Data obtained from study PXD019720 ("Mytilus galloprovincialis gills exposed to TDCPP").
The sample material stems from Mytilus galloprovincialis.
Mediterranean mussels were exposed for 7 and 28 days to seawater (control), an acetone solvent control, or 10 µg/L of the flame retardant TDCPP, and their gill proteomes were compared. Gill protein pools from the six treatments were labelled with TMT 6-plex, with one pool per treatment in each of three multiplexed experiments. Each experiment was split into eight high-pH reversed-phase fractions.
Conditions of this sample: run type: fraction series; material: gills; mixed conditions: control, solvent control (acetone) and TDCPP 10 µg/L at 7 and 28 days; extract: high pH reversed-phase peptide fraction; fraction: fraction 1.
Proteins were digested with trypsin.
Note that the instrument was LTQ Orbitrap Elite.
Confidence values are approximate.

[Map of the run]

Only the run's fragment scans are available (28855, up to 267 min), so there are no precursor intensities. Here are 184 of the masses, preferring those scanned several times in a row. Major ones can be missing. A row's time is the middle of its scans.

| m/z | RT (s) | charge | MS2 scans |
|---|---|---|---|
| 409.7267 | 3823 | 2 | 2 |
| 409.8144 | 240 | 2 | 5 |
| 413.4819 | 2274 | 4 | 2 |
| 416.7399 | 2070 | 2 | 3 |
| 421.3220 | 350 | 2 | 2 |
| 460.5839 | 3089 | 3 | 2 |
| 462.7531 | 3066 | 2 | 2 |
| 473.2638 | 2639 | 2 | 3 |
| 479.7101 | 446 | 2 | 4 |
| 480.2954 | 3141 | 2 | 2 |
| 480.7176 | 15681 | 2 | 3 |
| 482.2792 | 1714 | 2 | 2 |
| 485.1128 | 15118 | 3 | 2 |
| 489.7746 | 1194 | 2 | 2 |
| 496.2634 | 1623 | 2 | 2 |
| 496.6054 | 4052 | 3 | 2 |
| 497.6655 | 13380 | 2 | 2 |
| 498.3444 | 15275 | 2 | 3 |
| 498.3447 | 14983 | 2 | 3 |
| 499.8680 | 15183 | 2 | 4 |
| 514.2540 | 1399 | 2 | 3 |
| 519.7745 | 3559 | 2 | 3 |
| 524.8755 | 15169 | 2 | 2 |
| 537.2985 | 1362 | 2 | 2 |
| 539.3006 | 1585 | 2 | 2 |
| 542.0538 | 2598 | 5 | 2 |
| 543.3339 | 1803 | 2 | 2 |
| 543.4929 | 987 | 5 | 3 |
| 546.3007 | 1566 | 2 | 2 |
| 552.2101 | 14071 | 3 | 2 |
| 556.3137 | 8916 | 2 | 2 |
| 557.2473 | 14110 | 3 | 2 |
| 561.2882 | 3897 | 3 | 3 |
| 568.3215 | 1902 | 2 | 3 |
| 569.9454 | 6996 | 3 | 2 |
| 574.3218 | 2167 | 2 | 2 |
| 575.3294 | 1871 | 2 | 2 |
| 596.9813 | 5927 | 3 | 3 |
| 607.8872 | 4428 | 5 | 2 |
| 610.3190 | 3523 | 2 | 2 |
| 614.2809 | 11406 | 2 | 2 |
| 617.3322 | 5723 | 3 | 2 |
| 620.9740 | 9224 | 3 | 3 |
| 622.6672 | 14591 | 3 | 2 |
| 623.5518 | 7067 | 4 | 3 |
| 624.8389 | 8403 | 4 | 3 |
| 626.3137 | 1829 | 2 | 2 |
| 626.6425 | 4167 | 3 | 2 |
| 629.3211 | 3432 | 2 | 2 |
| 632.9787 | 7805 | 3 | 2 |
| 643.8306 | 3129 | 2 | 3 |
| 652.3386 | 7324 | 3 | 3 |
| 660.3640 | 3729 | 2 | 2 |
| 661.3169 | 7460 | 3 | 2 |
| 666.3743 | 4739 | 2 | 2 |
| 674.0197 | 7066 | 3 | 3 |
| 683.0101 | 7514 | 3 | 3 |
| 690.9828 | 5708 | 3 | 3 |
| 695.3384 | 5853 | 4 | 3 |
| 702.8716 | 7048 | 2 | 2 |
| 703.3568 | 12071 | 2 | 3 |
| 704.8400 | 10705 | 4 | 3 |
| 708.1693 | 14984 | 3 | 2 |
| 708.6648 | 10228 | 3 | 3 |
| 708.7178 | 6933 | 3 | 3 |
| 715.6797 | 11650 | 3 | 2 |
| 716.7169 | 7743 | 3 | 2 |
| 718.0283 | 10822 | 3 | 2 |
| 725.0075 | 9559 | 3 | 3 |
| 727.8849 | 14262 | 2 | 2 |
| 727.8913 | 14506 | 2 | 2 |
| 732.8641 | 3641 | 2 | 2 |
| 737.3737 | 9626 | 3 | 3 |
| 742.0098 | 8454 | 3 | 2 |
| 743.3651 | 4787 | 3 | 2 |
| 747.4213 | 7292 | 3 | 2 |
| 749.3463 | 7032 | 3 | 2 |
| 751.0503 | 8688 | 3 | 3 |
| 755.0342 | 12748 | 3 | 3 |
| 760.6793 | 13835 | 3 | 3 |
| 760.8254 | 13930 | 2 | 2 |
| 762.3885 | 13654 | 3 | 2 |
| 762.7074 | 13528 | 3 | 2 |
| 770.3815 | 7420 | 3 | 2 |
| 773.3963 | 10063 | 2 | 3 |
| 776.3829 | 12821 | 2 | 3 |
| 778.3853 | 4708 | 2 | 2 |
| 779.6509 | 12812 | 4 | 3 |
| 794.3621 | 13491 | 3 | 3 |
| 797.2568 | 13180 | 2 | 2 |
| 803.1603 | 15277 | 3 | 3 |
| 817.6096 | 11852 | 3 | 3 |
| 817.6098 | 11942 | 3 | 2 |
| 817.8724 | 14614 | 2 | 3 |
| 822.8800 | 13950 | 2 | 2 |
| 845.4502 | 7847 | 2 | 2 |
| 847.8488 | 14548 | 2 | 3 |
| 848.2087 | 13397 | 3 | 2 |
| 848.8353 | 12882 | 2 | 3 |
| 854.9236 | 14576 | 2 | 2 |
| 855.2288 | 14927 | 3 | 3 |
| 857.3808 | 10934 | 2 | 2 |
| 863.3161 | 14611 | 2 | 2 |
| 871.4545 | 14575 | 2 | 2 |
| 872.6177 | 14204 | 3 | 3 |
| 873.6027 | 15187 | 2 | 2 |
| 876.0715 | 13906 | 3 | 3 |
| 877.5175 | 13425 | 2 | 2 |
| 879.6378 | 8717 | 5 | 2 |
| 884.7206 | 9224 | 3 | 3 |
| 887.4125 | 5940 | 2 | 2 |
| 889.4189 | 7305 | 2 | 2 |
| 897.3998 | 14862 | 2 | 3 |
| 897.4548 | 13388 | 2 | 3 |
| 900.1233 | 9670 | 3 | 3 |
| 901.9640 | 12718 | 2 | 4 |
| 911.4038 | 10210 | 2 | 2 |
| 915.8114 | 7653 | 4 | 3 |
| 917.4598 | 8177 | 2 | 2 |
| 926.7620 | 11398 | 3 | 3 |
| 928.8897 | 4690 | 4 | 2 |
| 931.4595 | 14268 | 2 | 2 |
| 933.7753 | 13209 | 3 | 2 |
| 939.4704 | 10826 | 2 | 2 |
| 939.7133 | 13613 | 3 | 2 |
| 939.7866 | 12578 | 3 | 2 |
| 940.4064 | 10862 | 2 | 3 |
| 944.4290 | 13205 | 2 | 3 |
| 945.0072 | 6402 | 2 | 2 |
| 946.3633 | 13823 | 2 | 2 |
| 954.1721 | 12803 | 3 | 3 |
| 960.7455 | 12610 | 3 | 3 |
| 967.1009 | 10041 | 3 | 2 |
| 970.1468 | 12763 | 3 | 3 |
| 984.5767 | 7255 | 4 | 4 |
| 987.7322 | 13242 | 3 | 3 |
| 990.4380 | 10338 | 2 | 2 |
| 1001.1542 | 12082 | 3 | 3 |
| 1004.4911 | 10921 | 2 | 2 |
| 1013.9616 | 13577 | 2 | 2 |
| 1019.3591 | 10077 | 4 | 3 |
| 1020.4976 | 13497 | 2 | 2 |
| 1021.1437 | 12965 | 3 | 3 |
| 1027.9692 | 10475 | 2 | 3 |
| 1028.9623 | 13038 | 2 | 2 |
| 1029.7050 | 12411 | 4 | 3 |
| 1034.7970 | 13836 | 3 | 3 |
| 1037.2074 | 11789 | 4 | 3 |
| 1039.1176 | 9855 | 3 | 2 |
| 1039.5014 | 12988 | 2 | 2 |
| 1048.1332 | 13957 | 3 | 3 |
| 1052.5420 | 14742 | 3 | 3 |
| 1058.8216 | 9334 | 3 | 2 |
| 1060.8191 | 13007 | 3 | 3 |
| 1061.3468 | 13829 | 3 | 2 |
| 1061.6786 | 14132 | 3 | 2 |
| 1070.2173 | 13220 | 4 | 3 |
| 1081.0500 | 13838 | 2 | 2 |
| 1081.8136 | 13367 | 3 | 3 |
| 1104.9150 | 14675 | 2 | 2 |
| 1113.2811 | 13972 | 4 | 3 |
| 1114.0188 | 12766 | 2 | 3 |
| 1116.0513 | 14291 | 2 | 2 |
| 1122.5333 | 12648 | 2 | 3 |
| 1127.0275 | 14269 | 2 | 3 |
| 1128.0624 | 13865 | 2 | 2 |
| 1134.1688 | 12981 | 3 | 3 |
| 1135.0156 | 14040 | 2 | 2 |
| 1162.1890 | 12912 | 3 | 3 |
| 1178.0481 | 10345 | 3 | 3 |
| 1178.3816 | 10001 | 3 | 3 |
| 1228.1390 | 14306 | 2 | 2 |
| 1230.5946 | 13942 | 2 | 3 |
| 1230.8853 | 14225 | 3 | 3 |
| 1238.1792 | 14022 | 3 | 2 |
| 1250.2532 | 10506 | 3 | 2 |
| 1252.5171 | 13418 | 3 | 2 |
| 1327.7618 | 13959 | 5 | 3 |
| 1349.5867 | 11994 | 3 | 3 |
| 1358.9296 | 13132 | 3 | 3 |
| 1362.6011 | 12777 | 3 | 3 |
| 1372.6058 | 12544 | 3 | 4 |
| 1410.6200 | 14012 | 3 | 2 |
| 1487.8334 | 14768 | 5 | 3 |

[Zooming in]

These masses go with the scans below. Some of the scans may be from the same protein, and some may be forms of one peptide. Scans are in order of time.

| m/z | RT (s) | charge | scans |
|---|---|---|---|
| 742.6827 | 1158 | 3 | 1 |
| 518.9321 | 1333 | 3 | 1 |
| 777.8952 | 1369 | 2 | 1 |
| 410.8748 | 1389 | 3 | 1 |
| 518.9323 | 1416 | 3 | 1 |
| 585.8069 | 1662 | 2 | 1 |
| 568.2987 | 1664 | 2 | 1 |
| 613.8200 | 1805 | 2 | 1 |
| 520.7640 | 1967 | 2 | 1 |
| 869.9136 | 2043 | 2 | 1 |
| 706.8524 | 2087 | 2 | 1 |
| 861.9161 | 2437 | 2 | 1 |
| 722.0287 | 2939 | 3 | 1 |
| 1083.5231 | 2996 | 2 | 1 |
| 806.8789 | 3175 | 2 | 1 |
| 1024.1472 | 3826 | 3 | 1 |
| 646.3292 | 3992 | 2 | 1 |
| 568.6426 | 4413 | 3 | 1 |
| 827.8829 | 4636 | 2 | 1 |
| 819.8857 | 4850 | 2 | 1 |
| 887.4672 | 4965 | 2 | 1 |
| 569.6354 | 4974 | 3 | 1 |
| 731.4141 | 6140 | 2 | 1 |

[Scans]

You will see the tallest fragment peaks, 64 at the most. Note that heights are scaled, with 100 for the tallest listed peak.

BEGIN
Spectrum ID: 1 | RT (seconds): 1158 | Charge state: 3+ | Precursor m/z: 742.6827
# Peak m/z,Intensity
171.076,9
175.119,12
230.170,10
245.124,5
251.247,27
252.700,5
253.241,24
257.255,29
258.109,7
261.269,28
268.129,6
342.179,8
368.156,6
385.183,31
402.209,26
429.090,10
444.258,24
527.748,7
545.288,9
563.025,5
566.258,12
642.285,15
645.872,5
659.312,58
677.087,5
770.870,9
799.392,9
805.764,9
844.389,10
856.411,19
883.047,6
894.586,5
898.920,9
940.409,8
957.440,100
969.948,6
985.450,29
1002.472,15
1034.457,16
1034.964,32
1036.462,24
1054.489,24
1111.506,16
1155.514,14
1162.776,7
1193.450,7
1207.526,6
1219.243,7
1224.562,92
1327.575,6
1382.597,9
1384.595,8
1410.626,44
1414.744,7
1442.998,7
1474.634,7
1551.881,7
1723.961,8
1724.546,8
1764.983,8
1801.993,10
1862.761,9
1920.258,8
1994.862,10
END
Annotation:
- 175.119: y(1) +R
- 402.209: y(4) +P[Oxidation]GG
- 245.124: y(5)++ +S
- 659.312: y(7) +P[Oxidation]G
- 844.389: y(9) +GQ
- 957.440: y(10) +P[Oxidation]
- 1054.489: y(11) +P
- 527.748: y(11)++
- 1111.506: y(12) +G
- 1224.562: y(13) +P[Oxidation]
- 1410.626: y(15) +GE
- 545.288: b(4)
- 1002.472: b(8)
- 385.183: y(4)-NH3
- 642.285: y(7)-NH3
- 940.409: y(10)-NH3
- 1207.526: y(13)-NH3
- 799.392: b(6)-NH3
- 856.411: b(7)-NH3
- 985.450: b(8)-NH3
- 1155.514: b(10)-NH3
- 171.076: int P[Oxidation]G
- 258.109: int P[Oxidation]GS
- 268.129: int P[Oxidation]GP
- 566.258: int P[Oxidation]GPP[Oxidation]GQ
- 230.170: tag ion
Possible identities: {"[TMT6plex]-GNSGRDGEP[Oxidation]GPP[Oxidation]GQP[Oxidation]GSP[Oxidation]GGR": "75%", "something unlisted": "25%"}

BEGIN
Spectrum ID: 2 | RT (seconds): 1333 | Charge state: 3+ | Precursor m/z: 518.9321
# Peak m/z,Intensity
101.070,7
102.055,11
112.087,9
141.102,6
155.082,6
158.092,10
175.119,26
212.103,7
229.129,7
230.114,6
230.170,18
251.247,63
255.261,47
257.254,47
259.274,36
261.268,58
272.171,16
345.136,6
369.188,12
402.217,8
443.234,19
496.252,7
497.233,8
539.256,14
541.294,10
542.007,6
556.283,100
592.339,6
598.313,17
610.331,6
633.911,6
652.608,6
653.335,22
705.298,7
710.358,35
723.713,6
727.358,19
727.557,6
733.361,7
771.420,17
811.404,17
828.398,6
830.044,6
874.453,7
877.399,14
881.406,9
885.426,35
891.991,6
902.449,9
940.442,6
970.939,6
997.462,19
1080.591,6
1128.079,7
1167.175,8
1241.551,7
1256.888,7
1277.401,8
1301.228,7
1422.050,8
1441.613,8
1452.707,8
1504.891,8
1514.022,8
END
Annotation:
- 175.119: y(1) +R
- 443.234: y(5)
- 556.283: y(6) +P[Oxidation]
- 653.335: y(7) +P
- 710.358: y(8) +G
- 811.404: y(9) +T
- 940.442: y(10) +E
- 997.462: y(11) +G
- 402.217: b(2) +[TMT6plex]-GD
- 902.449: b(7)
- 158.092: y(1)-NH3
- 369.188: y(4)-NH3
- 539.256: y(6)-NH3
- 541.294: b(3)-NH3
- 598.313: b(4)-NH3
- 727.358: b(5)-NH3
- 828.398: b(6)-NH3
- 885.426: b(7)-NH3
- 874.453: a(7)
- 155.082: int GP
- 212.103: int GPG
- 345.136: int GETG
- 102.055: immonium E
- 112.087: immonium R-NH3
- 230.170: tag ion
Possible identities: {"[TMT6plex]-GDRGETGPP[Oxidation]GPGGR": "75%", "something unlisted": "25%"}

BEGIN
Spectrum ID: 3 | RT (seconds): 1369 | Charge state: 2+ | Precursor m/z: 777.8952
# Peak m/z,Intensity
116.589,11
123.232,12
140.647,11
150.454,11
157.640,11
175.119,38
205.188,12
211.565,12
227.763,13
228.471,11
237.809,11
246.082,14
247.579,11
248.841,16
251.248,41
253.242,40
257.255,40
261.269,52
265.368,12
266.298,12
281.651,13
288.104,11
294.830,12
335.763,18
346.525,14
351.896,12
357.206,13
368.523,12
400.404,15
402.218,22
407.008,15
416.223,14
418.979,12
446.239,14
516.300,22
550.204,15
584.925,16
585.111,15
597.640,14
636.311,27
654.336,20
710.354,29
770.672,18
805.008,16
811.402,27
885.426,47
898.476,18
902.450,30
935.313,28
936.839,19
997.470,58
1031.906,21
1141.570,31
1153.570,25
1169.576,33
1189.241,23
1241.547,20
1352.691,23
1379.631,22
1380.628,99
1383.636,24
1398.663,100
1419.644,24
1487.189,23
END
Annotation:
- 175.119: y(1) +R
- 710.354: y(8)
- 811.402: y(9) +T
- 997.470: y(11) +GE
- 1153.570: y(12) +R
- 402.218: b(2) +[TMT6plex]-GD
- 902.450: b(7)
- 1169.576: b(10) +PP[Oxidation]G
- 636.311: y(7)-NH3
- 885.426: b(7)-NH3
Possible identities: {"[TMT6plex]-GDRGETGPP[Oxidation]GPGGR": "65%", "[TMT6plex]-GDRGETGPPGP[Oxidation]GGR": "5%", "something unlisted": "30%"}

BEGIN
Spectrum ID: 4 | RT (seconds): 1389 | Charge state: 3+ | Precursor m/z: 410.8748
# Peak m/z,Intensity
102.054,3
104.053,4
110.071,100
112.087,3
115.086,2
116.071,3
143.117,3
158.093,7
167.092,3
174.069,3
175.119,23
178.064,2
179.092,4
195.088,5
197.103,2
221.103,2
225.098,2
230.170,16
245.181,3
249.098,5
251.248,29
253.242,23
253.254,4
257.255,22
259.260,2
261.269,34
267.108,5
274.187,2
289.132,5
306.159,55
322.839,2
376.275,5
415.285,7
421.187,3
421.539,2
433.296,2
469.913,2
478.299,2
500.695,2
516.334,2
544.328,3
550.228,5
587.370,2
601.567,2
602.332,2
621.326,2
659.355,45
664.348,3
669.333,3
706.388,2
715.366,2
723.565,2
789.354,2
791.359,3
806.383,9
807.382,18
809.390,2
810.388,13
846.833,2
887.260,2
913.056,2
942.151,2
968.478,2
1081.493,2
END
Annotation:
- 175.119: y(1) +R
- 306.159: y(2) +M
- 421.187: y(3) +D
- 550.228: y(4) +E
- 267.108: b(2) +[Acetyl]-SH
- 158.093: y(1)-NH3
- 289.132: y(2)-NH3
- 249.098: b(2)-H2O
- 102.054: a(1)
- 167.092: int HG-CO
- 195.088: int HG
- 415.285: int GK[TMT6plex]
- 544.328: int GK[TMT6plex]E
- 602.332: int K[TMT6plex]ED
- 659.355: int GK[TMT6plex]ED
- 104.053: immonium M
- 110.071: immonium H
- 112.087: immonium R-NH3
- 230.170: tag ion
Possible identities: {"[Acetyl]-SHGK[TMT6plex]EDMR": "80%", "something unlisted": "20%"}

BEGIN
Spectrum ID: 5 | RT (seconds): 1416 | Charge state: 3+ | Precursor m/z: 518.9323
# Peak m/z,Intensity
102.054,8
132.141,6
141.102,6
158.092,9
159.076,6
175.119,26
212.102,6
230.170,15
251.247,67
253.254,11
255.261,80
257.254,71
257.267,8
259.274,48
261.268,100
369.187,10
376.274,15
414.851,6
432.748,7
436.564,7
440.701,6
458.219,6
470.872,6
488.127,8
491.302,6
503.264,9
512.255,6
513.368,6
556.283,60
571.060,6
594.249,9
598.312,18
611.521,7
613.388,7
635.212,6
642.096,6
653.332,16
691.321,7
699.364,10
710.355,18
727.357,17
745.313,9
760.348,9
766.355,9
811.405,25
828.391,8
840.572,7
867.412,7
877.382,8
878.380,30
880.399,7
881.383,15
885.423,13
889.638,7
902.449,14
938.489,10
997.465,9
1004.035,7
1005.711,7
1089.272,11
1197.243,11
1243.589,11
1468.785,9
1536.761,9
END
Annotation:
- 175.119: y(1) +R
- 556.283: y(6)
- 653.332: y(7) +P
- 710.355: y(8) +G
- 811.405: y(9) +T
- 997.465: y(11) +GE
- 902.449: b(7)
- 158.092: y(1)-NH3
- 369.187: y(4)-NH3
- 598.312: b(4)-NH3
- 727.357: b(5)-NH3
- 828.391: b(6)-NH3
- 885.423: b(7)-NH3
- 212.102: int GPG
- 102.054: immonium E
- 230.170: tag ion
Possible identities: {"[TMT6plex]-GDRGETGPP[Oxidation]GPGGR": "35%", "something unlisted": "65%"}

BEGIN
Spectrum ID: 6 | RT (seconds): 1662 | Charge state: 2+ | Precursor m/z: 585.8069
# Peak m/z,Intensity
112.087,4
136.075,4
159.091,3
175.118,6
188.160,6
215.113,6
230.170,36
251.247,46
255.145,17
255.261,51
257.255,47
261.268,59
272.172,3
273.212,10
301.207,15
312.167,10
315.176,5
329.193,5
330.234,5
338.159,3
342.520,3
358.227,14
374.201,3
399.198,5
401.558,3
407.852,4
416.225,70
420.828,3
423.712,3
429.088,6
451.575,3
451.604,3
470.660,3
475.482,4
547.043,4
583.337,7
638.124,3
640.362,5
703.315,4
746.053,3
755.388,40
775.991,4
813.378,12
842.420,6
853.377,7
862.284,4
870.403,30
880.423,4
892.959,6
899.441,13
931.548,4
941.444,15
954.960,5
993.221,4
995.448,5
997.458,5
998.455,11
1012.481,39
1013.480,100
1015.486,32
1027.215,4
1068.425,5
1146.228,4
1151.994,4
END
Annotation:
- 175.118: y(1) +R
- 272.172: y(2) +P
- 329.193: y(3) +G
- 416.225: y(4) +S
- 813.378: y(8)
- 870.403: y(9) +G
- 301.207: b(1) +[TMT6plex]-A
- 358.227: b(2) +G
- 583.337: b(4) +PQ
- 640.362: b(5) +G
- 755.388: b(6) +D
- 842.420: b(7) +S
- 899.441: b(8) +G
- 255.145: y(2)-NH3
- 312.167: y(3)-NH3
- 399.198: y(4)-NH3
- 853.377: y(9)-NH3
- 273.212: a(1)
- 330.234: a(2)
- 112.087: immonium R-NH3
- 230.170: tag ion
Possible identities: {"[TMT6plex]-AGPQGDSGPR": "99%"}

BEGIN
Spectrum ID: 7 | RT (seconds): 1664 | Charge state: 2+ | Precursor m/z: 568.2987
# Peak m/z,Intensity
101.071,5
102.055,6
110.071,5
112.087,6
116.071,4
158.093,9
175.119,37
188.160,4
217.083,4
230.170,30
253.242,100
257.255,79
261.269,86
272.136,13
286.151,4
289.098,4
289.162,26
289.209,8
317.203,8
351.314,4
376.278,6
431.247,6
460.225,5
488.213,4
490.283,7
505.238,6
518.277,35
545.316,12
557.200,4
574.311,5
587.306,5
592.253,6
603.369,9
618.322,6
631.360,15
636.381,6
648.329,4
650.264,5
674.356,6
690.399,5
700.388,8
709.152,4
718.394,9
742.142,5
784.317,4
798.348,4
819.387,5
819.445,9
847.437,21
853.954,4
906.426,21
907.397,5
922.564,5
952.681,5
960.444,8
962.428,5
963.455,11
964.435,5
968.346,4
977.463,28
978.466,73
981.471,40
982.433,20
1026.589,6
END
Annotation:
- 175.119: y(1) +R
- 289.162: y(2) +N
- 505.238: y(4) +SE
- 618.322: y(5) +I
- 317.203: b(1) +[TMT6plex]-S
- 431.247: b(2) +N
- 518.277: b(3) +S
- 631.360: b(4) +I
- 718.394: b(5) +S
- 847.437: b(6) +E
- 158.093: y(1)-NH3
- 272.136: y(2)-NH3
- 488.213: y(4)-NH3
- 700.388: b(5)-H2O
- 289.209: a(1)
- 490.283: a(3)
- 603.369: a(4)
- 690.399: a(5)
- 819.445: a(6)
- 102.055: immonium E
- 112.087: immonium R-NH3
- 230.170: tag ion
Possible identities: {"[TMT6plex]-SNSISENR": "99%"}

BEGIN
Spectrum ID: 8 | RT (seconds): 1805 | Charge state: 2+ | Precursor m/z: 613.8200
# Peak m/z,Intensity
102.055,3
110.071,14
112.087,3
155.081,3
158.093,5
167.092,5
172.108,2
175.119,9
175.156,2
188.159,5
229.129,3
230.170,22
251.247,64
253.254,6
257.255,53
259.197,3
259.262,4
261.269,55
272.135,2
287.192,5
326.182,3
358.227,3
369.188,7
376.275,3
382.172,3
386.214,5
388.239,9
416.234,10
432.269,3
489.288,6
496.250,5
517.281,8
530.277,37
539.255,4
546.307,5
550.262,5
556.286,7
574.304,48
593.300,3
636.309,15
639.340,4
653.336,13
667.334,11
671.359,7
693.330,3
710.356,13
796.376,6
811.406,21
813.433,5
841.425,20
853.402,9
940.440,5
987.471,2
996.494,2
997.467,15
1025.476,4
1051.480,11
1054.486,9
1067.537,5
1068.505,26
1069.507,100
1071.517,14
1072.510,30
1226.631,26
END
Annotation:
- 175.119: y(1) +R
- 386.214: y(4) +PGG
- 556.286: y(6) +P[Oxidation]G
- 653.336: y(7) +P
- 710.356: y(8) +G
- 811.406: y(9) +T
- 940.440: y(10) +E
- 287.192: b(1) +[TMT6plex]-G
- 416.234: b(2) +E
- 517.281: b(3) +T
- 574.304: b(4) +G
- 671.359: b(5) +P
- 841.425: b(7) +P[Oxidation]G
- 158.093: y(1)-NH3
- 272.135: y(3)-NH3
- 369.188: y(4)-NH3
- 539.255: y(6)-NH3
- 636.309: y(7)-NH3
- 693.330: y(8)-NH3
- 259.197: a(1)
- 388.239: a(2)
- 489.288: a(3)
- 546.307: a(4)
- 813.433: a(7)
- 1226.631: precursor
- 382.172: int P[Oxidation]GPGG
- 102.055: immonium E
- 112.087: immonium R-NH3
- 230.170: tag ion
Possible identities: {"[TMT6plex]-GETGPP[Oxidation]GPGGR": "75%", "something unlisted": "25%"}

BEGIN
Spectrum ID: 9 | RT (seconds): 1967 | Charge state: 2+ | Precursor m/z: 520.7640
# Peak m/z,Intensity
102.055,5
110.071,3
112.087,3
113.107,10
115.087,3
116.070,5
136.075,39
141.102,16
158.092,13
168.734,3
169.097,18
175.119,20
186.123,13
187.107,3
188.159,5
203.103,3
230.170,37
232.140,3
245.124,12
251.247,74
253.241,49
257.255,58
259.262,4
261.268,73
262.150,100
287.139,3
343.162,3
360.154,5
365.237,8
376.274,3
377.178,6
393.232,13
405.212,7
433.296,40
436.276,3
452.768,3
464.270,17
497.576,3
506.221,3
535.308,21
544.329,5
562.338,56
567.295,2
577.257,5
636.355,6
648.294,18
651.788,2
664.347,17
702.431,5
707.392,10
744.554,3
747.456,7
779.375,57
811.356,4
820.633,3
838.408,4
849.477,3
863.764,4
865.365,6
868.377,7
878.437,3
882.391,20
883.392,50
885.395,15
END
Annotation:
- 175.119: y(1) +R
- 262.150: y(2) +S
- 377.178: y(3) +D
- 506.221: y(4) +E
- 577.257: y(5) +A
- 648.294: y(6) +A
- 393.232: b(1) +[TMT6plex]-Y
- 464.270: b(2) +A
- 535.308: b(3) +A
- 664.347: b(4) +E
- 779.375: b(5) +D
- 158.092: y(1)-NH3
- 245.124: y(2)-NH3
- 360.154: y(3)-NH3
- 365.237: a(1)
- 436.276: a(2)
- 636.355: a(4)
- 102.055: immonium E
- 112.087: immonium R-NH3
- 136.075: immonium Y
- 230.170: tag ion
Possible identities: {"[TMT6plex]-YAAEDSR": "99%"}

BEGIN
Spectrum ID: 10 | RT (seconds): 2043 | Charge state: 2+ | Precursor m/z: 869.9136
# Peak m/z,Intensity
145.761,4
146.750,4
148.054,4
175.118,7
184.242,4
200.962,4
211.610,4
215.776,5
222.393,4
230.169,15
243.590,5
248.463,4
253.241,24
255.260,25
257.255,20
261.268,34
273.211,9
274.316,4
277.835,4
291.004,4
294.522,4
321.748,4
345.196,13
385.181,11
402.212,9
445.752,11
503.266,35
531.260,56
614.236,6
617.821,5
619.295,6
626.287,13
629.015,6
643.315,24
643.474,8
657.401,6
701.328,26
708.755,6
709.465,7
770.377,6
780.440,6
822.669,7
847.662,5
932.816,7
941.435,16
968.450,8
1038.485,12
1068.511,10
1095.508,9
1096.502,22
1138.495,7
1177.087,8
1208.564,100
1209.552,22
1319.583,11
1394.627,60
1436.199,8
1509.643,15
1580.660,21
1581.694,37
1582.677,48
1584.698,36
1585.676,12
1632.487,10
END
Annotation:
- 175.118: y(1) +R
- 643.315: y(7)
- 941.435: y(10) +P[Oxidation]GQ
- 1038.485: y(11) +P
- 1095.508: y(12) +G
- 1208.564: y(13) +P[Oxidation]
- 1394.627: y(15) +GE
- 345.196: b(1) +[TMT6plex]-D
- 402.212: b(2) +G
- 531.260: b(3) +E
- 701.328: b(5) +P[Oxidation]G
- 968.450: b(8) +PP[Oxidation]G
- 1096.502: b(9) +Q
- 385.181: y(4)-NH3
- 503.266: a(3)
- 1068.511: a(9)
- 230.169: tag ion
Possible identities: {"[TMT6plex]-DGEP[Oxidation]GPP[Oxidation]GQPGSP[Oxidation]GGR": "70%", "something unlisted": "30%"}

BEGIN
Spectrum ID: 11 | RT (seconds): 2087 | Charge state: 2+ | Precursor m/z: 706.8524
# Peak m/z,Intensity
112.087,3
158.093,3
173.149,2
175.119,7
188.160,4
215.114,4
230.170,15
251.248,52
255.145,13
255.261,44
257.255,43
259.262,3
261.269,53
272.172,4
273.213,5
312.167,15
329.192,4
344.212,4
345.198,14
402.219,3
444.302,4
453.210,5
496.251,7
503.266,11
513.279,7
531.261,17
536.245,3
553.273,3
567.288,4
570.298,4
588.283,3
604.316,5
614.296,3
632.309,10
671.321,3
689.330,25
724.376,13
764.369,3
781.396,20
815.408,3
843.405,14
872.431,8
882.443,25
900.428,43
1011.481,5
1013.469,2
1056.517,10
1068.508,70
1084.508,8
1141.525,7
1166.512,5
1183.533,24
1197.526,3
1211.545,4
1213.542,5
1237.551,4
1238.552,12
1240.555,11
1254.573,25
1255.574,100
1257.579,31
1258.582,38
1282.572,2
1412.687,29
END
Annotation:
- 175.119: y(1) +R
- 272.172: y(2) +P
- 329.192: y(3) +G
- 513.279: y(5) +P[Oxidation]A
- 570.298: y(6) +G
- 724.376: y(8) +PG
- 781.396: y(9) +G
- 882.443: y(10) +T
- 1011.481: y(11) +E
- 1068.508: y(12) +G
- 345.198: b(1) +[TMT6plex]-D
- 402.219: b(2) +G
- 531.261: b(3) +E
- 632.309: b(4) +T
- 689.330: b(5) +G
- 843.405: b(7) +PG
- 900.428: b(8) +G
- 1013.469: b(9) +P[Oxidation]
- 1084.508: b(10) +A
- 1141.525: b(11) +G
- 158.093: y(1)-NH3
- 255.145: y(2)-NH3
- 312.167: y(3)-NH3
- 496.251: y(5)-NH3
- 553.273: y(6)-NH3
- 764.369: y(9)-NH3
- 614.296: b(4)-H2O
- 671.321: b(5)-H2O
- 503.266: a(3)
- 604.316: a(4)
- 815.408: a(7)
- 872.431: a(8)
- 1056.517: a(10)
- 453.210: int PGGP[Oxidation]AG
- 112.087: immonium R-NH3
- 230.170: tag ion
Possible identities: {"[TMT6plex]-DGETGPGGP[Oxidation]AGPR": "90%"}

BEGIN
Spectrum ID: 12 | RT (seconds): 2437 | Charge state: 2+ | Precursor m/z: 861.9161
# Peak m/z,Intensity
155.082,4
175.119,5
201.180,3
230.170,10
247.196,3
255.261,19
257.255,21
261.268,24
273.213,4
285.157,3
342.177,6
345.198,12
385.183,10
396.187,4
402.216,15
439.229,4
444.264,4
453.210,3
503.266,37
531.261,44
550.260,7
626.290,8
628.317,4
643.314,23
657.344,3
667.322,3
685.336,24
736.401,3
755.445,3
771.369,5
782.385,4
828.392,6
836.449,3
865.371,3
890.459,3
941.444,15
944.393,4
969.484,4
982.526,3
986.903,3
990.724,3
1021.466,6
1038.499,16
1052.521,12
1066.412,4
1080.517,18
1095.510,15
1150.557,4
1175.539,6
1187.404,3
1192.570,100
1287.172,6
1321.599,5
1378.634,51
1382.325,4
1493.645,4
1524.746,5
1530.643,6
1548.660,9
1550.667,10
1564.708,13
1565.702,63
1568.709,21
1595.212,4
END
Annotation:
- 175.119: y(1) +R
- 643.314: y(7)
- 771.369: y(8) +Q
- 828.392: y(9) +G
- 941.444: y(10) +P[Oxidation]
- 1038.499: y(11) +P
- 1095.510: y(12) +G
- 1192.570: y(13) +P
- 1378.634: y(15) +GE
- 345.198: b(1) +[TMT6plex]-D
- 402.216: b(2) +G
- 531.261: b(3) +E
- 628.317: b(4) +P
- 685.336: b(5) +G
- 782.385: b(6) +P
- 1080.517: b(9) +P[Oxidation]GQ
- 385.183: y(4)-NH3
- 626.290: y(7)-NH3
- 1021.466: y(11)-NH3
- 1175.539: y(13)-NH3
- 667.322: b(5)-H2O
- 503.266: a(3)
- 657.344: a(5)
- 1052.521: a(9)
- 155.082: int PG
- 396.187: int PP[Oxidation]GQ
- 453.210: int P[Oxidation]GQPG
- 550.260: int PGPP[Oxidation]GQ
- 230.170: tag ion
Possible identities: {"[TMT6plex]-DGEPGPP[Oxidation]GQPGSP[Oxidation]GGR": "75%", "something unlisted": "25%"}

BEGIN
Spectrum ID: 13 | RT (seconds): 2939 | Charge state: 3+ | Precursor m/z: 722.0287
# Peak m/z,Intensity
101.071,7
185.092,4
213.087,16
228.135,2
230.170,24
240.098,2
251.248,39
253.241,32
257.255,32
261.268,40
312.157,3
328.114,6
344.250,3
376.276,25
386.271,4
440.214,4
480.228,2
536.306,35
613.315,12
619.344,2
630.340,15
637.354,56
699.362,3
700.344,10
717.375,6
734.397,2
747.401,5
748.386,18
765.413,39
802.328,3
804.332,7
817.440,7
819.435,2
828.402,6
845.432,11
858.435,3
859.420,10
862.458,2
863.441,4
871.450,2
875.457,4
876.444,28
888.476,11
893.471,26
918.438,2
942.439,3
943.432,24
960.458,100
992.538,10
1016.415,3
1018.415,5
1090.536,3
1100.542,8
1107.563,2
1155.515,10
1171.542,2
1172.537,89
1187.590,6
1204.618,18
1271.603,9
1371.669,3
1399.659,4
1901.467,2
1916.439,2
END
Annotation:
- 376.276: y(1) +K[TMT6plex]
- 536.306: y(2) +C[Carbamidomethyl]
- 637.354: y(3) +T
- 765.413: y(4) +Q
- 893.471: y(5) +Q
- 992.538: y(6) +V
- 1107.563: y(7) +D
- 1204.618: y(8) +P
- 386.271: b(1) +[TMT6plex]-R
- 630.340: b(3) +ED
- 717.375: b(4) +S
- 845.432: b(5) +Q
- 960.458: b(6) +D
- 1172.537: b(8) +PD
- 1271.603: b(9) +V
- 1399.659: b(10) +Q
- 619.344: y(3)-H2O
- 747.401: y(4)-H2O
- 748.386: y(4)-NH3
- 875.457: y(5)-H2O
- 876.444: y(5)-NH3
- 1090.536: y(7)-NH3
- 1187.590: y(8)-NH3
- 613.315: b(3)-NH3
- 699.362: b(4)-H2O
- 828.402: b(5)-NH3
- 942.439: b(6)-H2O
- 943.432: b(6)-NH3
- 1155.515: b(8)-NH3
- 817.440: a(5)
- 1371.669: a(10)
- 185.092: int DP-CO
- 213.087: int DP
- 228.135: int VQ
- 312.157: int PDV
- 328.114: int DPD
- 440.214: int PDVQ
- 101.071: immonium Q
- 230.170: tag ion
Possible identities: {"[TMT6plex]-REDSQDPDVQQTC[Carbamidomethyl]K[TMT6plex]": "99%"}

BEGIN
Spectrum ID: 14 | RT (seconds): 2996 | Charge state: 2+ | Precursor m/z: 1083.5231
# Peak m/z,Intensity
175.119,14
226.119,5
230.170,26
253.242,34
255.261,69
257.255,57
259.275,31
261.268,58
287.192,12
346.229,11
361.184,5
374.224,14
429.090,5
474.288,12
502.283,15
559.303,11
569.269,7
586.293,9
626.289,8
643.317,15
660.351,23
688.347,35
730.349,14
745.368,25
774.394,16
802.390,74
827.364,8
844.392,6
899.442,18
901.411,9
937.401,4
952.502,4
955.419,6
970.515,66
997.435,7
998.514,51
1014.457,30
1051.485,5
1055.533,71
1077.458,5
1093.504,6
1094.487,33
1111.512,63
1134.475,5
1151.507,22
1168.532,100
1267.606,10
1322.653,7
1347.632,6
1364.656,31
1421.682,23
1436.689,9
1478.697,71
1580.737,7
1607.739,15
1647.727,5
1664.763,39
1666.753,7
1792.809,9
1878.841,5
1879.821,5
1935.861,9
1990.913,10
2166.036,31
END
Annotation:
- 175.119: y(1) +R
- 361.184: y(3) +GE
- 586.293: y(5) +PQ
- 643.317: y(6) +G
- 730.349: y(7) +S
- 844.392: y(8) +N
- 901.411: y(9) +G
- 1014.457: y(10) +P[Oxidation]
- 1111.512: y(11) +P
- 1168.532: y(12) +G
- 1267.606: y(13) +V
- 1364.656: y(14) +P
- 1421.682: y(15) +G
- 1478.697: y(16) +G
- 1607.739: y(17) +E
- 1664.763: y(18) +G
- 1792.809: y(19) +Q
- 287.192: b(1) +[TMT6plex]-G
- 374.224: b(2) +S
- 502.283: b(3) +Q
- 559.303: b(4) +G
- 688.347: b(5) +E
- 745.368: b(6) +G
- 802.390: b(7) +G
- 899.442: b(8) +P
- 998.514: b(9) +V
- 1055.533: b(10) +G
- 1322.653: b(13) +PP[Oxidation]G
- 1436.689: b(14) +N
- 1580.737: b(16) +SG
- 569.269: y(5)-NH3
- 626.289: y(6)-NH3
- 827.364: y(8)-NH3
- 997.435: y(10)-NH3
- 1093.504: y(11)-H2O
- 1094.487: y(11)-NH3
- 1151.507: y(12)-NH3
- 1347.632: y(14)-NH3
- 1647.727: y(18)-NH3
- 346.229: a(2)
- 474.288: a(3)
- 660.351: a(5)
- 774.394: a(7)
- 970.515: a(9)
- 2166.036: precursor
- 226.119: int PQ
- 230.170: tag ion
Possible identities: {"[TMT6plex]-GSQGEGGPVGPP[Oxidation]GNSGPQGER": "90%"}

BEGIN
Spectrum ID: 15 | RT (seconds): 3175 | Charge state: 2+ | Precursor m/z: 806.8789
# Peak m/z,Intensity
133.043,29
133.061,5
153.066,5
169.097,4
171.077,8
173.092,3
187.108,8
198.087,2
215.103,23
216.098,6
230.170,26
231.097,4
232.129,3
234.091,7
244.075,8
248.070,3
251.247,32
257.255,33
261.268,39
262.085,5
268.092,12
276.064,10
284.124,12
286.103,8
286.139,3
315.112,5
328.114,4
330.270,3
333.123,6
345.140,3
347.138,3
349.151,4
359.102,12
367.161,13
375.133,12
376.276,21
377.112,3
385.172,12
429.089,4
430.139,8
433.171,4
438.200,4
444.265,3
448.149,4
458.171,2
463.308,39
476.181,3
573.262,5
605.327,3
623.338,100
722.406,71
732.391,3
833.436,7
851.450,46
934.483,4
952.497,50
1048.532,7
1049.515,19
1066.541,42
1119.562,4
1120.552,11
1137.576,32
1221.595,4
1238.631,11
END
Annotation:
- 376.276: y(1) +K[TMT6plex]
- 463.308: y(2) +S
- 623.338: y(3) +C[Carbamidomethyl]
- 722.406: y(4) +V
- 851.450: y(5) +E
- 952.497: y(6) +T
- 1066.541: y(7) +N
- 1137.576: y(8) +A
- 1238.631: y(9) +T
- 215.103: b(2) +VD
- 375.133: b(3) +C[Carbamidomethyl]
- 476.181: b(4) +T
- 605.327: y(3)-H2O
- 833.436: y(5)-H2O
- 934.483: y(6)-H2O
- 1048.532: y(7)-H2O
- 1049.515: y(7)-NH3
- 1119.562: y(8)-H2O
- 1120.552: y(8)-NH3
- 1221.595: y(9)-NH3
- 458.171: b(4)-H2O
- 187.108: a(2)
- 347.138: a(3)
- 173.092: int TA
- 198.087: int NT-H2O
- 216.098: int NT
- 231.097: int TE
- 234.091: int C[Carbamidomethyl]T-CO
- 244.075: int C[Carbamidomethyl]T-H2O
- 248.070: int C[Carbamidomethyl]S
- 262.085: int C[Carbamidomethyl]T
- 276.064: int DC[Carbamidomethyl]
- 315.112: int C[Carbamidomethyl]TA-H2O
- 333.123: int C[Carbamidomethyl]TA
- 345.140: int NTE
- 359.102: int DC[Carbamidomethyl]T-H2O
- 377.112: int DC[Carbamidomethyl]T
- 448.149: int DC[Carbamidomethyl]TA
- 133.043: immonium C(cam)
- 230.170: tag ion
Possible identities: {"VDC[Carbamidomethyl]TANTEVC[Carbamidomethyl]SK[TMT6plex]": "99%"}

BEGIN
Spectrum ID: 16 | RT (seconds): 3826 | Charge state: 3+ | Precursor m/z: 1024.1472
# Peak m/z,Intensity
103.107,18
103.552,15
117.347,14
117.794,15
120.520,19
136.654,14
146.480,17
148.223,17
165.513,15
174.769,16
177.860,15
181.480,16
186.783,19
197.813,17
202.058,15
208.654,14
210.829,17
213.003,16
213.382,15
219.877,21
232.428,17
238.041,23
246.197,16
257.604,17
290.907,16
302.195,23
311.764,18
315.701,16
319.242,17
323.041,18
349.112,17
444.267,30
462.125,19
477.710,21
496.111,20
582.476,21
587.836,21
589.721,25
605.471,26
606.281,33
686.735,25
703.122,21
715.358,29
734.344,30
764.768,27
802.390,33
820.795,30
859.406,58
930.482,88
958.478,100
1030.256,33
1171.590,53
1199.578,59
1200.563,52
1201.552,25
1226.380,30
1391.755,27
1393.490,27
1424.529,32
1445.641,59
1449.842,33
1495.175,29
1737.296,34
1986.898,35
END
Annotation:
- 606.281: y(6)
- 734.344: y(8) +GA
- 1200.563: y(14)
- 1445.641: y(17) +GST
- 715.358: b(5)
- 802.390: b(6) +S
- 859.406: b(7) +G
- 958.478: b(8) +V
- 1199.578: b(11) +P[Oxidation]GA
- 930.482: a(8)
- 1171.590: a(11)
Possible identities: {"[TMT6plex]-GQNGESGVP[Oxidation]GAP[Oxidation]GQQGSTGPSGPAGATGESGR": "40%", "something unlisted": "60%"}

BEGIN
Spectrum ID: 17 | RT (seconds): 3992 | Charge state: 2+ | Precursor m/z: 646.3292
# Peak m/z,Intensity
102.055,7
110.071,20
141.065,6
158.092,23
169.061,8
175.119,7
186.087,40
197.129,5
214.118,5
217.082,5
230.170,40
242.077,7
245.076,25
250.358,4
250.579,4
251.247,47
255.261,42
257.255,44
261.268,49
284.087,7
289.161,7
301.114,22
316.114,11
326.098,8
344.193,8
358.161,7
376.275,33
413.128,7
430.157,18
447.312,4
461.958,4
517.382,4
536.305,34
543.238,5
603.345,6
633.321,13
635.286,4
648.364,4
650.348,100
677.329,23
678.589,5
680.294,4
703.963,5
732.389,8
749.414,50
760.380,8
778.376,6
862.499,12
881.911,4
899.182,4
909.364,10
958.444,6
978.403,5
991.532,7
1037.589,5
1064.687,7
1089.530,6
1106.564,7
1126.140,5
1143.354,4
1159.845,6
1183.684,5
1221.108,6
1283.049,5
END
Annotation:
- 376.275: y(1) +K[TMT6plex]
- 536.305: y(2) +C[Carbamidomethyl]
- 650.348: y(3) +N
- 749.414: y(4) +V
- 862.499: y(5) +L
- 991.532: y(6) +E
- 1106.564: y(7) +D
- 186.087: b(2) +NA
- 301.114: b(3) +D
- 430.157: b(4) +E
- 543.238: b(5) +L
- 633.321: y(3)-NH3
- 732.389: y(4)-NH3
- 169.061: b(2)-NH3
- 284.087: b(3)-NH3
- 413.128: b(4)-NH3
- 158.092: a(2)
- 214.118: int VN
- 217.082: int DE-CO
- 245.076: int DE
- 316.114: int ADE
- 358.161: int DEL
- 102.055: immonium E
- 230.170: tag ion
Possible identities: {"NADELVNC[Carbamidomethyl]K[TMT6plex]": "99%"}

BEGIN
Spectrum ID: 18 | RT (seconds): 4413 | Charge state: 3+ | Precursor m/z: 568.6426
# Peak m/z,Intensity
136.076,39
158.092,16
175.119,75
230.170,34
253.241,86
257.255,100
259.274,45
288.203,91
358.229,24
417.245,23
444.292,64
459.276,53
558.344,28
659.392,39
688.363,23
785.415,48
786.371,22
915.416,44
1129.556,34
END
Annotation:
- 175.119: y(1) +R
- 288.203: y(2) +L
- 417.245: y(3) +E
- 358.229: b(1) +[TMT6plex]-Q
- 459.276: b(2) +T
- 558.344: b(3) +V
- 659.392: b(4) +T
- 158.092: y(1)-NH3
- 786.371: y(6)-NH3
- 915.416: y(7)-NH3
- 1129.556: y(9)-NH3
- 230.170: tag ion
Possible identities: {"[TMT6plex]-QTVTIEDRDELR": "99%"}

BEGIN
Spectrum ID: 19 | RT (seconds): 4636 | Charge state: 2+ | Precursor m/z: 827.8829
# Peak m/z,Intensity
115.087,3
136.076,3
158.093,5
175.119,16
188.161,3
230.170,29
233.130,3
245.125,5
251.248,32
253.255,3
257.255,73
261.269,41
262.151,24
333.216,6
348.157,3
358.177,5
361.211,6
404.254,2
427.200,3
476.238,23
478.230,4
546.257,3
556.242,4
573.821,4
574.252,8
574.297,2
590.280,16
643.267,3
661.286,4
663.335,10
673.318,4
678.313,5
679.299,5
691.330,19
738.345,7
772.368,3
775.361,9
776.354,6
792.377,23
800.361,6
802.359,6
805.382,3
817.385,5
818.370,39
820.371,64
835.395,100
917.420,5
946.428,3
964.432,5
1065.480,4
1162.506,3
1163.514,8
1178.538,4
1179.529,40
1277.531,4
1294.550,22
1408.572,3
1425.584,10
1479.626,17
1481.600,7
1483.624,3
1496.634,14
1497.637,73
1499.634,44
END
Annotation: no assignments
Possible identities: none found

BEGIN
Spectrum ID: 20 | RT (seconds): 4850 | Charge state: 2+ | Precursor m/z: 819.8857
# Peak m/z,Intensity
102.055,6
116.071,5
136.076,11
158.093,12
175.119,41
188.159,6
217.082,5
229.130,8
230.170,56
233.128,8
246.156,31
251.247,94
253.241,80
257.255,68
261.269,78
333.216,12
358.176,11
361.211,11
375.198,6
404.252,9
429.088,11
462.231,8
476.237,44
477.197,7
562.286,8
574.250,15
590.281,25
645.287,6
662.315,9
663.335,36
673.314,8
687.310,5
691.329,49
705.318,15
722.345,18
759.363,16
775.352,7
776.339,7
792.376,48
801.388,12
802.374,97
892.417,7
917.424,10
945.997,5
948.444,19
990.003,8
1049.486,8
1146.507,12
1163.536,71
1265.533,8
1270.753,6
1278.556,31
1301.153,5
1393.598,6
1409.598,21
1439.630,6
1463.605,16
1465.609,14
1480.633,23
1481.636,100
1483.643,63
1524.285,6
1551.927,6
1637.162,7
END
Annotation:
- 175.119: y(1) +R
- 246.156: y(2) +A
- 375.198: y(3) +E
- 462.231: y(4) +S
- 722.345: y(6) +PY
- 948.444: y(8) +EP
- 1049.486: y(9) +T
- 1163.536: y(10) +N
- 1278.556: y(11) +D
- 361.211: b(1) +[TMT6plex]-M
- 476.237: b(2) +D
- 590.281: b(3) +N
- 691.329: b(4) +T
- 917.424: b(6) +EP
- 158.093: y(1)-NH3
- 229.130: y(2)-NH3
- 358.176: y(3)-NH3
- 705.318: y(6)-NH3
- 801.388: y(7)-H2O
- 1146.507: y(10)-NH3
- 673.314: b(4)-H2O
- 333.216: a(1)
- 562.286: a(3)
- 663.335: a(4)
- 477.197: int PYSE
- 574.250: int PPYSE
- 645.287: int PPYSEA
- 102.055: immonium E
- 136.076: immonium Y
- 230.170: tag ion
Possible identities: {"[TMT6plex]-MDNTEPPYSEAR": "99%"}

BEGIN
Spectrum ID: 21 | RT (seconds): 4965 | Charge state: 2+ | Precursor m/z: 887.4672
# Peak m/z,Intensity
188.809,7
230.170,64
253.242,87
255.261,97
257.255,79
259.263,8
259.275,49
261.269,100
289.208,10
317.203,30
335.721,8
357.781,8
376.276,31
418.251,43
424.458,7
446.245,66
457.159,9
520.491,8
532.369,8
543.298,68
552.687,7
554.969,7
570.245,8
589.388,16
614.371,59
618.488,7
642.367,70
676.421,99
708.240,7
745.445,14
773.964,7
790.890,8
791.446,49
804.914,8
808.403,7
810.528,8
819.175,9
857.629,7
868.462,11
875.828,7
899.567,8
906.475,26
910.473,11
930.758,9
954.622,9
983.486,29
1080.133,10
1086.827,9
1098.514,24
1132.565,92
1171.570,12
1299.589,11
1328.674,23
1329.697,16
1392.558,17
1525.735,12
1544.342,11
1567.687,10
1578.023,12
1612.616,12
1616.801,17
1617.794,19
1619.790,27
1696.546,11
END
Annotation:
- 376.276: y(1) +K[TMT6plex]
- 532.369: y(3) +GV
- 589.388: y(4) +G
- 676.421: y(5) +S
- 791.446: y(6) +N[Deamidated]
- 906.475: y(7) +D
- 1132.565: y(9) +PE
- 317.203: b(1) +[TMT6plex]-S
- 446.245: b(2) +E
- 543.298: b(3) +P
- 642.367: b(4) +V
- 868.462: b(6) +PE
- 983.486: b(7) +D
- 1098.514: b(8) +N[Deamidated]
- 1299.589: b(11) +SGG
- 289.208: a(1)
- 418.251: a(2)
- 614.371: a(4)
- 457.159: int PEDN[Deamidated]
- 230.170: tag ion
Possible identities: {"[TMT6plex]-SEPVPEDN[Deamidated]SGGVK[TMT6plex]": "99%"}

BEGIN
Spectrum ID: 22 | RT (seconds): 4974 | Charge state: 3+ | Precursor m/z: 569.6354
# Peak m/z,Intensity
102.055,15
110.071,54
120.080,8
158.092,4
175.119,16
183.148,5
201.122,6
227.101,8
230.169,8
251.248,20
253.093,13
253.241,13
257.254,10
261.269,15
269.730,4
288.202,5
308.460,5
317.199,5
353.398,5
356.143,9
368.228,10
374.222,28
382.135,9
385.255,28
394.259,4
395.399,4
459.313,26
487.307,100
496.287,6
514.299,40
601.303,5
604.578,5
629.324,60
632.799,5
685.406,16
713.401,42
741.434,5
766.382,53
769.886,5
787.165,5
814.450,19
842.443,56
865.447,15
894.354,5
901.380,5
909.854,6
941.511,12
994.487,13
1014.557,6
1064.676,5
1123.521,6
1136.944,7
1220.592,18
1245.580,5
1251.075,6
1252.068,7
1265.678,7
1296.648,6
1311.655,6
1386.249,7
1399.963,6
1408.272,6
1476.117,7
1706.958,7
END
Annotation:
- 175.119: y(1) +R
- 288.202: y(2) +I
- 385.255: y(3) +P
- 514.299: y(4) +E
- 629.324: y(5) +D
- 766.382: y(6) +H
- 865.447: y(7) +V
- 994.487: y(8) +E
- 1220.592: y(10) +PE
- 317.199: b(1) +[TMT6plex]-S
- 374.222: b(2) +G
- 487.307: b(3) +L
- 713.401: b(5) +PE
- 842.443: b(6) +E
- 941.511: b(7) +V
- 158.092: y(1)-NH3
- 368.228: y(3)-NH3
- 496.287: y(4)-H2O
- 459.313: a(3)
- 685.406: a(5)
- 814.450: a(6)
- 227.101: int PE
- 253.093: int HD
- 356.143: int PEE
- 382.135: int HDE
- 102.055: immonium E
- 110.071: immonium H
- 230.169: tag ion
Possible identities: {"[TMT6plex]-SGLPEEVHDEPIR": "99%"}

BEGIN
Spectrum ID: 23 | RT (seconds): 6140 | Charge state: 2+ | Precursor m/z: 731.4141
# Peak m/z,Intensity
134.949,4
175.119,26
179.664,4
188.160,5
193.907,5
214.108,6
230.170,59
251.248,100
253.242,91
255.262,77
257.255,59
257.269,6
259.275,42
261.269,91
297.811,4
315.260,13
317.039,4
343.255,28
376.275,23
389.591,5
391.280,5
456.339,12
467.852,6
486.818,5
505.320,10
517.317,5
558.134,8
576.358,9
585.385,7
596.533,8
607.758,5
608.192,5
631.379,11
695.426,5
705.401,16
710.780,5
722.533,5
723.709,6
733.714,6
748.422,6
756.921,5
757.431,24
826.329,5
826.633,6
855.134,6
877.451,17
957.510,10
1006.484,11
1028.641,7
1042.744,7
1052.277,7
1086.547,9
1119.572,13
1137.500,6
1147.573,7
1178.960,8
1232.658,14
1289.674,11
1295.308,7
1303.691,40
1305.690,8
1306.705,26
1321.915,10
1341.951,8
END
Annotation:
- 376.275: y(1) +K[TMT6plex]
- 505.320: y(2) +E
- 576.358: y(3) +A
- 705.401: y(4) +E
- 877.451: y(6) +GD
- 1006.484: y(7) +E
- 1119.572: y(8) +L
- 343.255: b(1) +[TMT6plex]-L
- 456.339: b(2) +L
- 585.385: b(3) +E
- 757.431: b(5) +GD
- 957.510: b(7) +EA
- 1086.547: b(8) +E
- 315.260: a(1)
- 230.170: tag ion
Possible identities: {"[TMT6plex]-LLEGDEAEK[TMT6plex]": "99%"}

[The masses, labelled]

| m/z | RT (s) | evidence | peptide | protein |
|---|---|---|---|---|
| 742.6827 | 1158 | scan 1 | [TMT6plex]-GNSGRDGEP[Oxidation]GPP[Oxidation]GQP[Oxidation]GSP[Oxidation]GGR (uncertain) | Collagen, type I, alpha (A0A8B6F890), if the peptide is right |
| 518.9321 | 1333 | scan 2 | [TMT6plex]-GDRGETGPP[Oxidation]GPGGR (uncertain) | Collagen, type I, alpha (A0A8B6F890), if the peptide is right |
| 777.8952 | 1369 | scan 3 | [TMT6plex]-GDRGETGPP[Oxidation]GPGGR (uncertain) | Collagen, type I, alpha (A0A8B6F890), if the peptide is right |
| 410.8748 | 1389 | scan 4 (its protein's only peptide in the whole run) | [Acetyl]-SHGK[TMT6plex]EDMR (uncertain) | Sulfhydryl light chain (A0A8B6CFE5), if the peptide is right (rests on one peptide) |
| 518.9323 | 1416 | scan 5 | [TMT6plex]-GDRGETGPP[Oxidation]GPGGR (only a guess) | Collagen, type I, alpha (A0A8B6F890), if the peptide is right |
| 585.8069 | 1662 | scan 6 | [TMT6plex]-AGPQGDSGPR | Collagen, type I, alpha (A0A8B6F890) |
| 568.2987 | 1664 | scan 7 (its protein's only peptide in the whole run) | [TMT6plex]-SNSISENR | Centrosomal protein 43 (A0A8B6CI47) (rests on one peptide) |
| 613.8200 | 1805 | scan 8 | [TMT6plex]-GETGPP[Oxidation]GPGGR (uncertain) | Collagen, type I, alpha (A0A8B6F890), if the peptide is right |
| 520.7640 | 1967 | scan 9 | [TMT6plex]-YAAEDSR | Molecular chaperone DnaK (A0A8B6FW92) |
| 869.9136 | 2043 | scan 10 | [TMT6plex]-DGEP[Oxidation]GPP[Oxidation]GQPGSP[Oxidation]GGR (uncertain) | Collagen, type I, alpha (A0A8B6F890), if the peptide is right |
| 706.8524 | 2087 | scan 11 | [TMT6plex]-DGETGPGGP[Oxidation]AGPR | Collagen, type I, alpha (A0A8B6F890) |
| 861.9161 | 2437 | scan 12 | [TMT6plex]-DGEPGPP[Oxidation]GQPGSP[Oxidation]GGR (uncertain) | Collagen, type I, alpha (A0A8B6F890), if the peptide is right |
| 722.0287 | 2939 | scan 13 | [TMT6plex]-REDSQDPDVQQTC[Carbamidomethyl]K[TMT6plex] | Heterogeneous nuclear ribonucleoprotein A1/A3 (A0A8B6D100) |
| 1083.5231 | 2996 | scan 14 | [TMT6plex]-GSQGEGGPVGPP[Oxidation]GNSGPQGER | Collagen, type I, alpha (A0A8B6F890) |
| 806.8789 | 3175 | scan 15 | VDC[Carbamidomethyl]TANTEVC[Carbamidomethyl]SK[TMT6plex] | Protein disulfide-isomerase (A0A8B6G1S8) |
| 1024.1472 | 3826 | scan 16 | [TMT6plex]-GQNGESGVP[Oxidation]GAP[Oxidation]GQQGSTGPSGPAGATGESGR (only a guess) | Collagen, type I, alpha (A0A8B6F890), if the peptide is right |
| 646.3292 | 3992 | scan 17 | NADELVNC[Carbamidomethyl]K[TMT6plex] | T-complex protein 1 subunit alpha (A0A8B6DIG2) |
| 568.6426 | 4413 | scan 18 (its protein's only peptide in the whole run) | [TMT6plex]-QTVTIEDRDELR | EGF-like domain-containing protein (A0A8B6H0Z9) (rests on one peptide) |
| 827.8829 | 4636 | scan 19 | no label | - |
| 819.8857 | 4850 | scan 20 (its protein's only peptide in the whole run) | [TMT6plex]-MDNTEPPYSEAR | EF1-alpha (rests on one peptide) |
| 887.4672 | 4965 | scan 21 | [TMT6plex]-SEPVPEDN[Deamidated]SGGVK[TMT6plex] | Protein disulfide-isomerase (A0A8B6G1S8) |
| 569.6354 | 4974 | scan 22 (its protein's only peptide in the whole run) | [TMT6plex]-SGLPEEVHDEPIR | Cilia- and flagella-associated protein 44 (A0A8B6HGZ8) (rests on one peptide) |
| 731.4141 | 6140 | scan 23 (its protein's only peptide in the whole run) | [TMT6plex]-LLEGDEAEK[TMT6plex] | Hydrocephalus-inducing protein (A0A8B6ER63) (rests on one peptide) |

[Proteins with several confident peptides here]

- Scans 6, 11 and 14: 3 peptides of Collagen, type I, alpha (MGAL_10B045976, A0A8B6F890). These scans cover residues 6-18, 22-42 and 244-253 of its 856 residues. Scans 1, 2, 3, 5, 8, 10, 12 and 16 may belong here too.
- Scans 15 and 21: 2 peptides of Protein disulfide-isomerase (MGAL_10B041861, A0A8B6G1S8). These scans cover residues 75-86 and 353-365 of its 492 residues.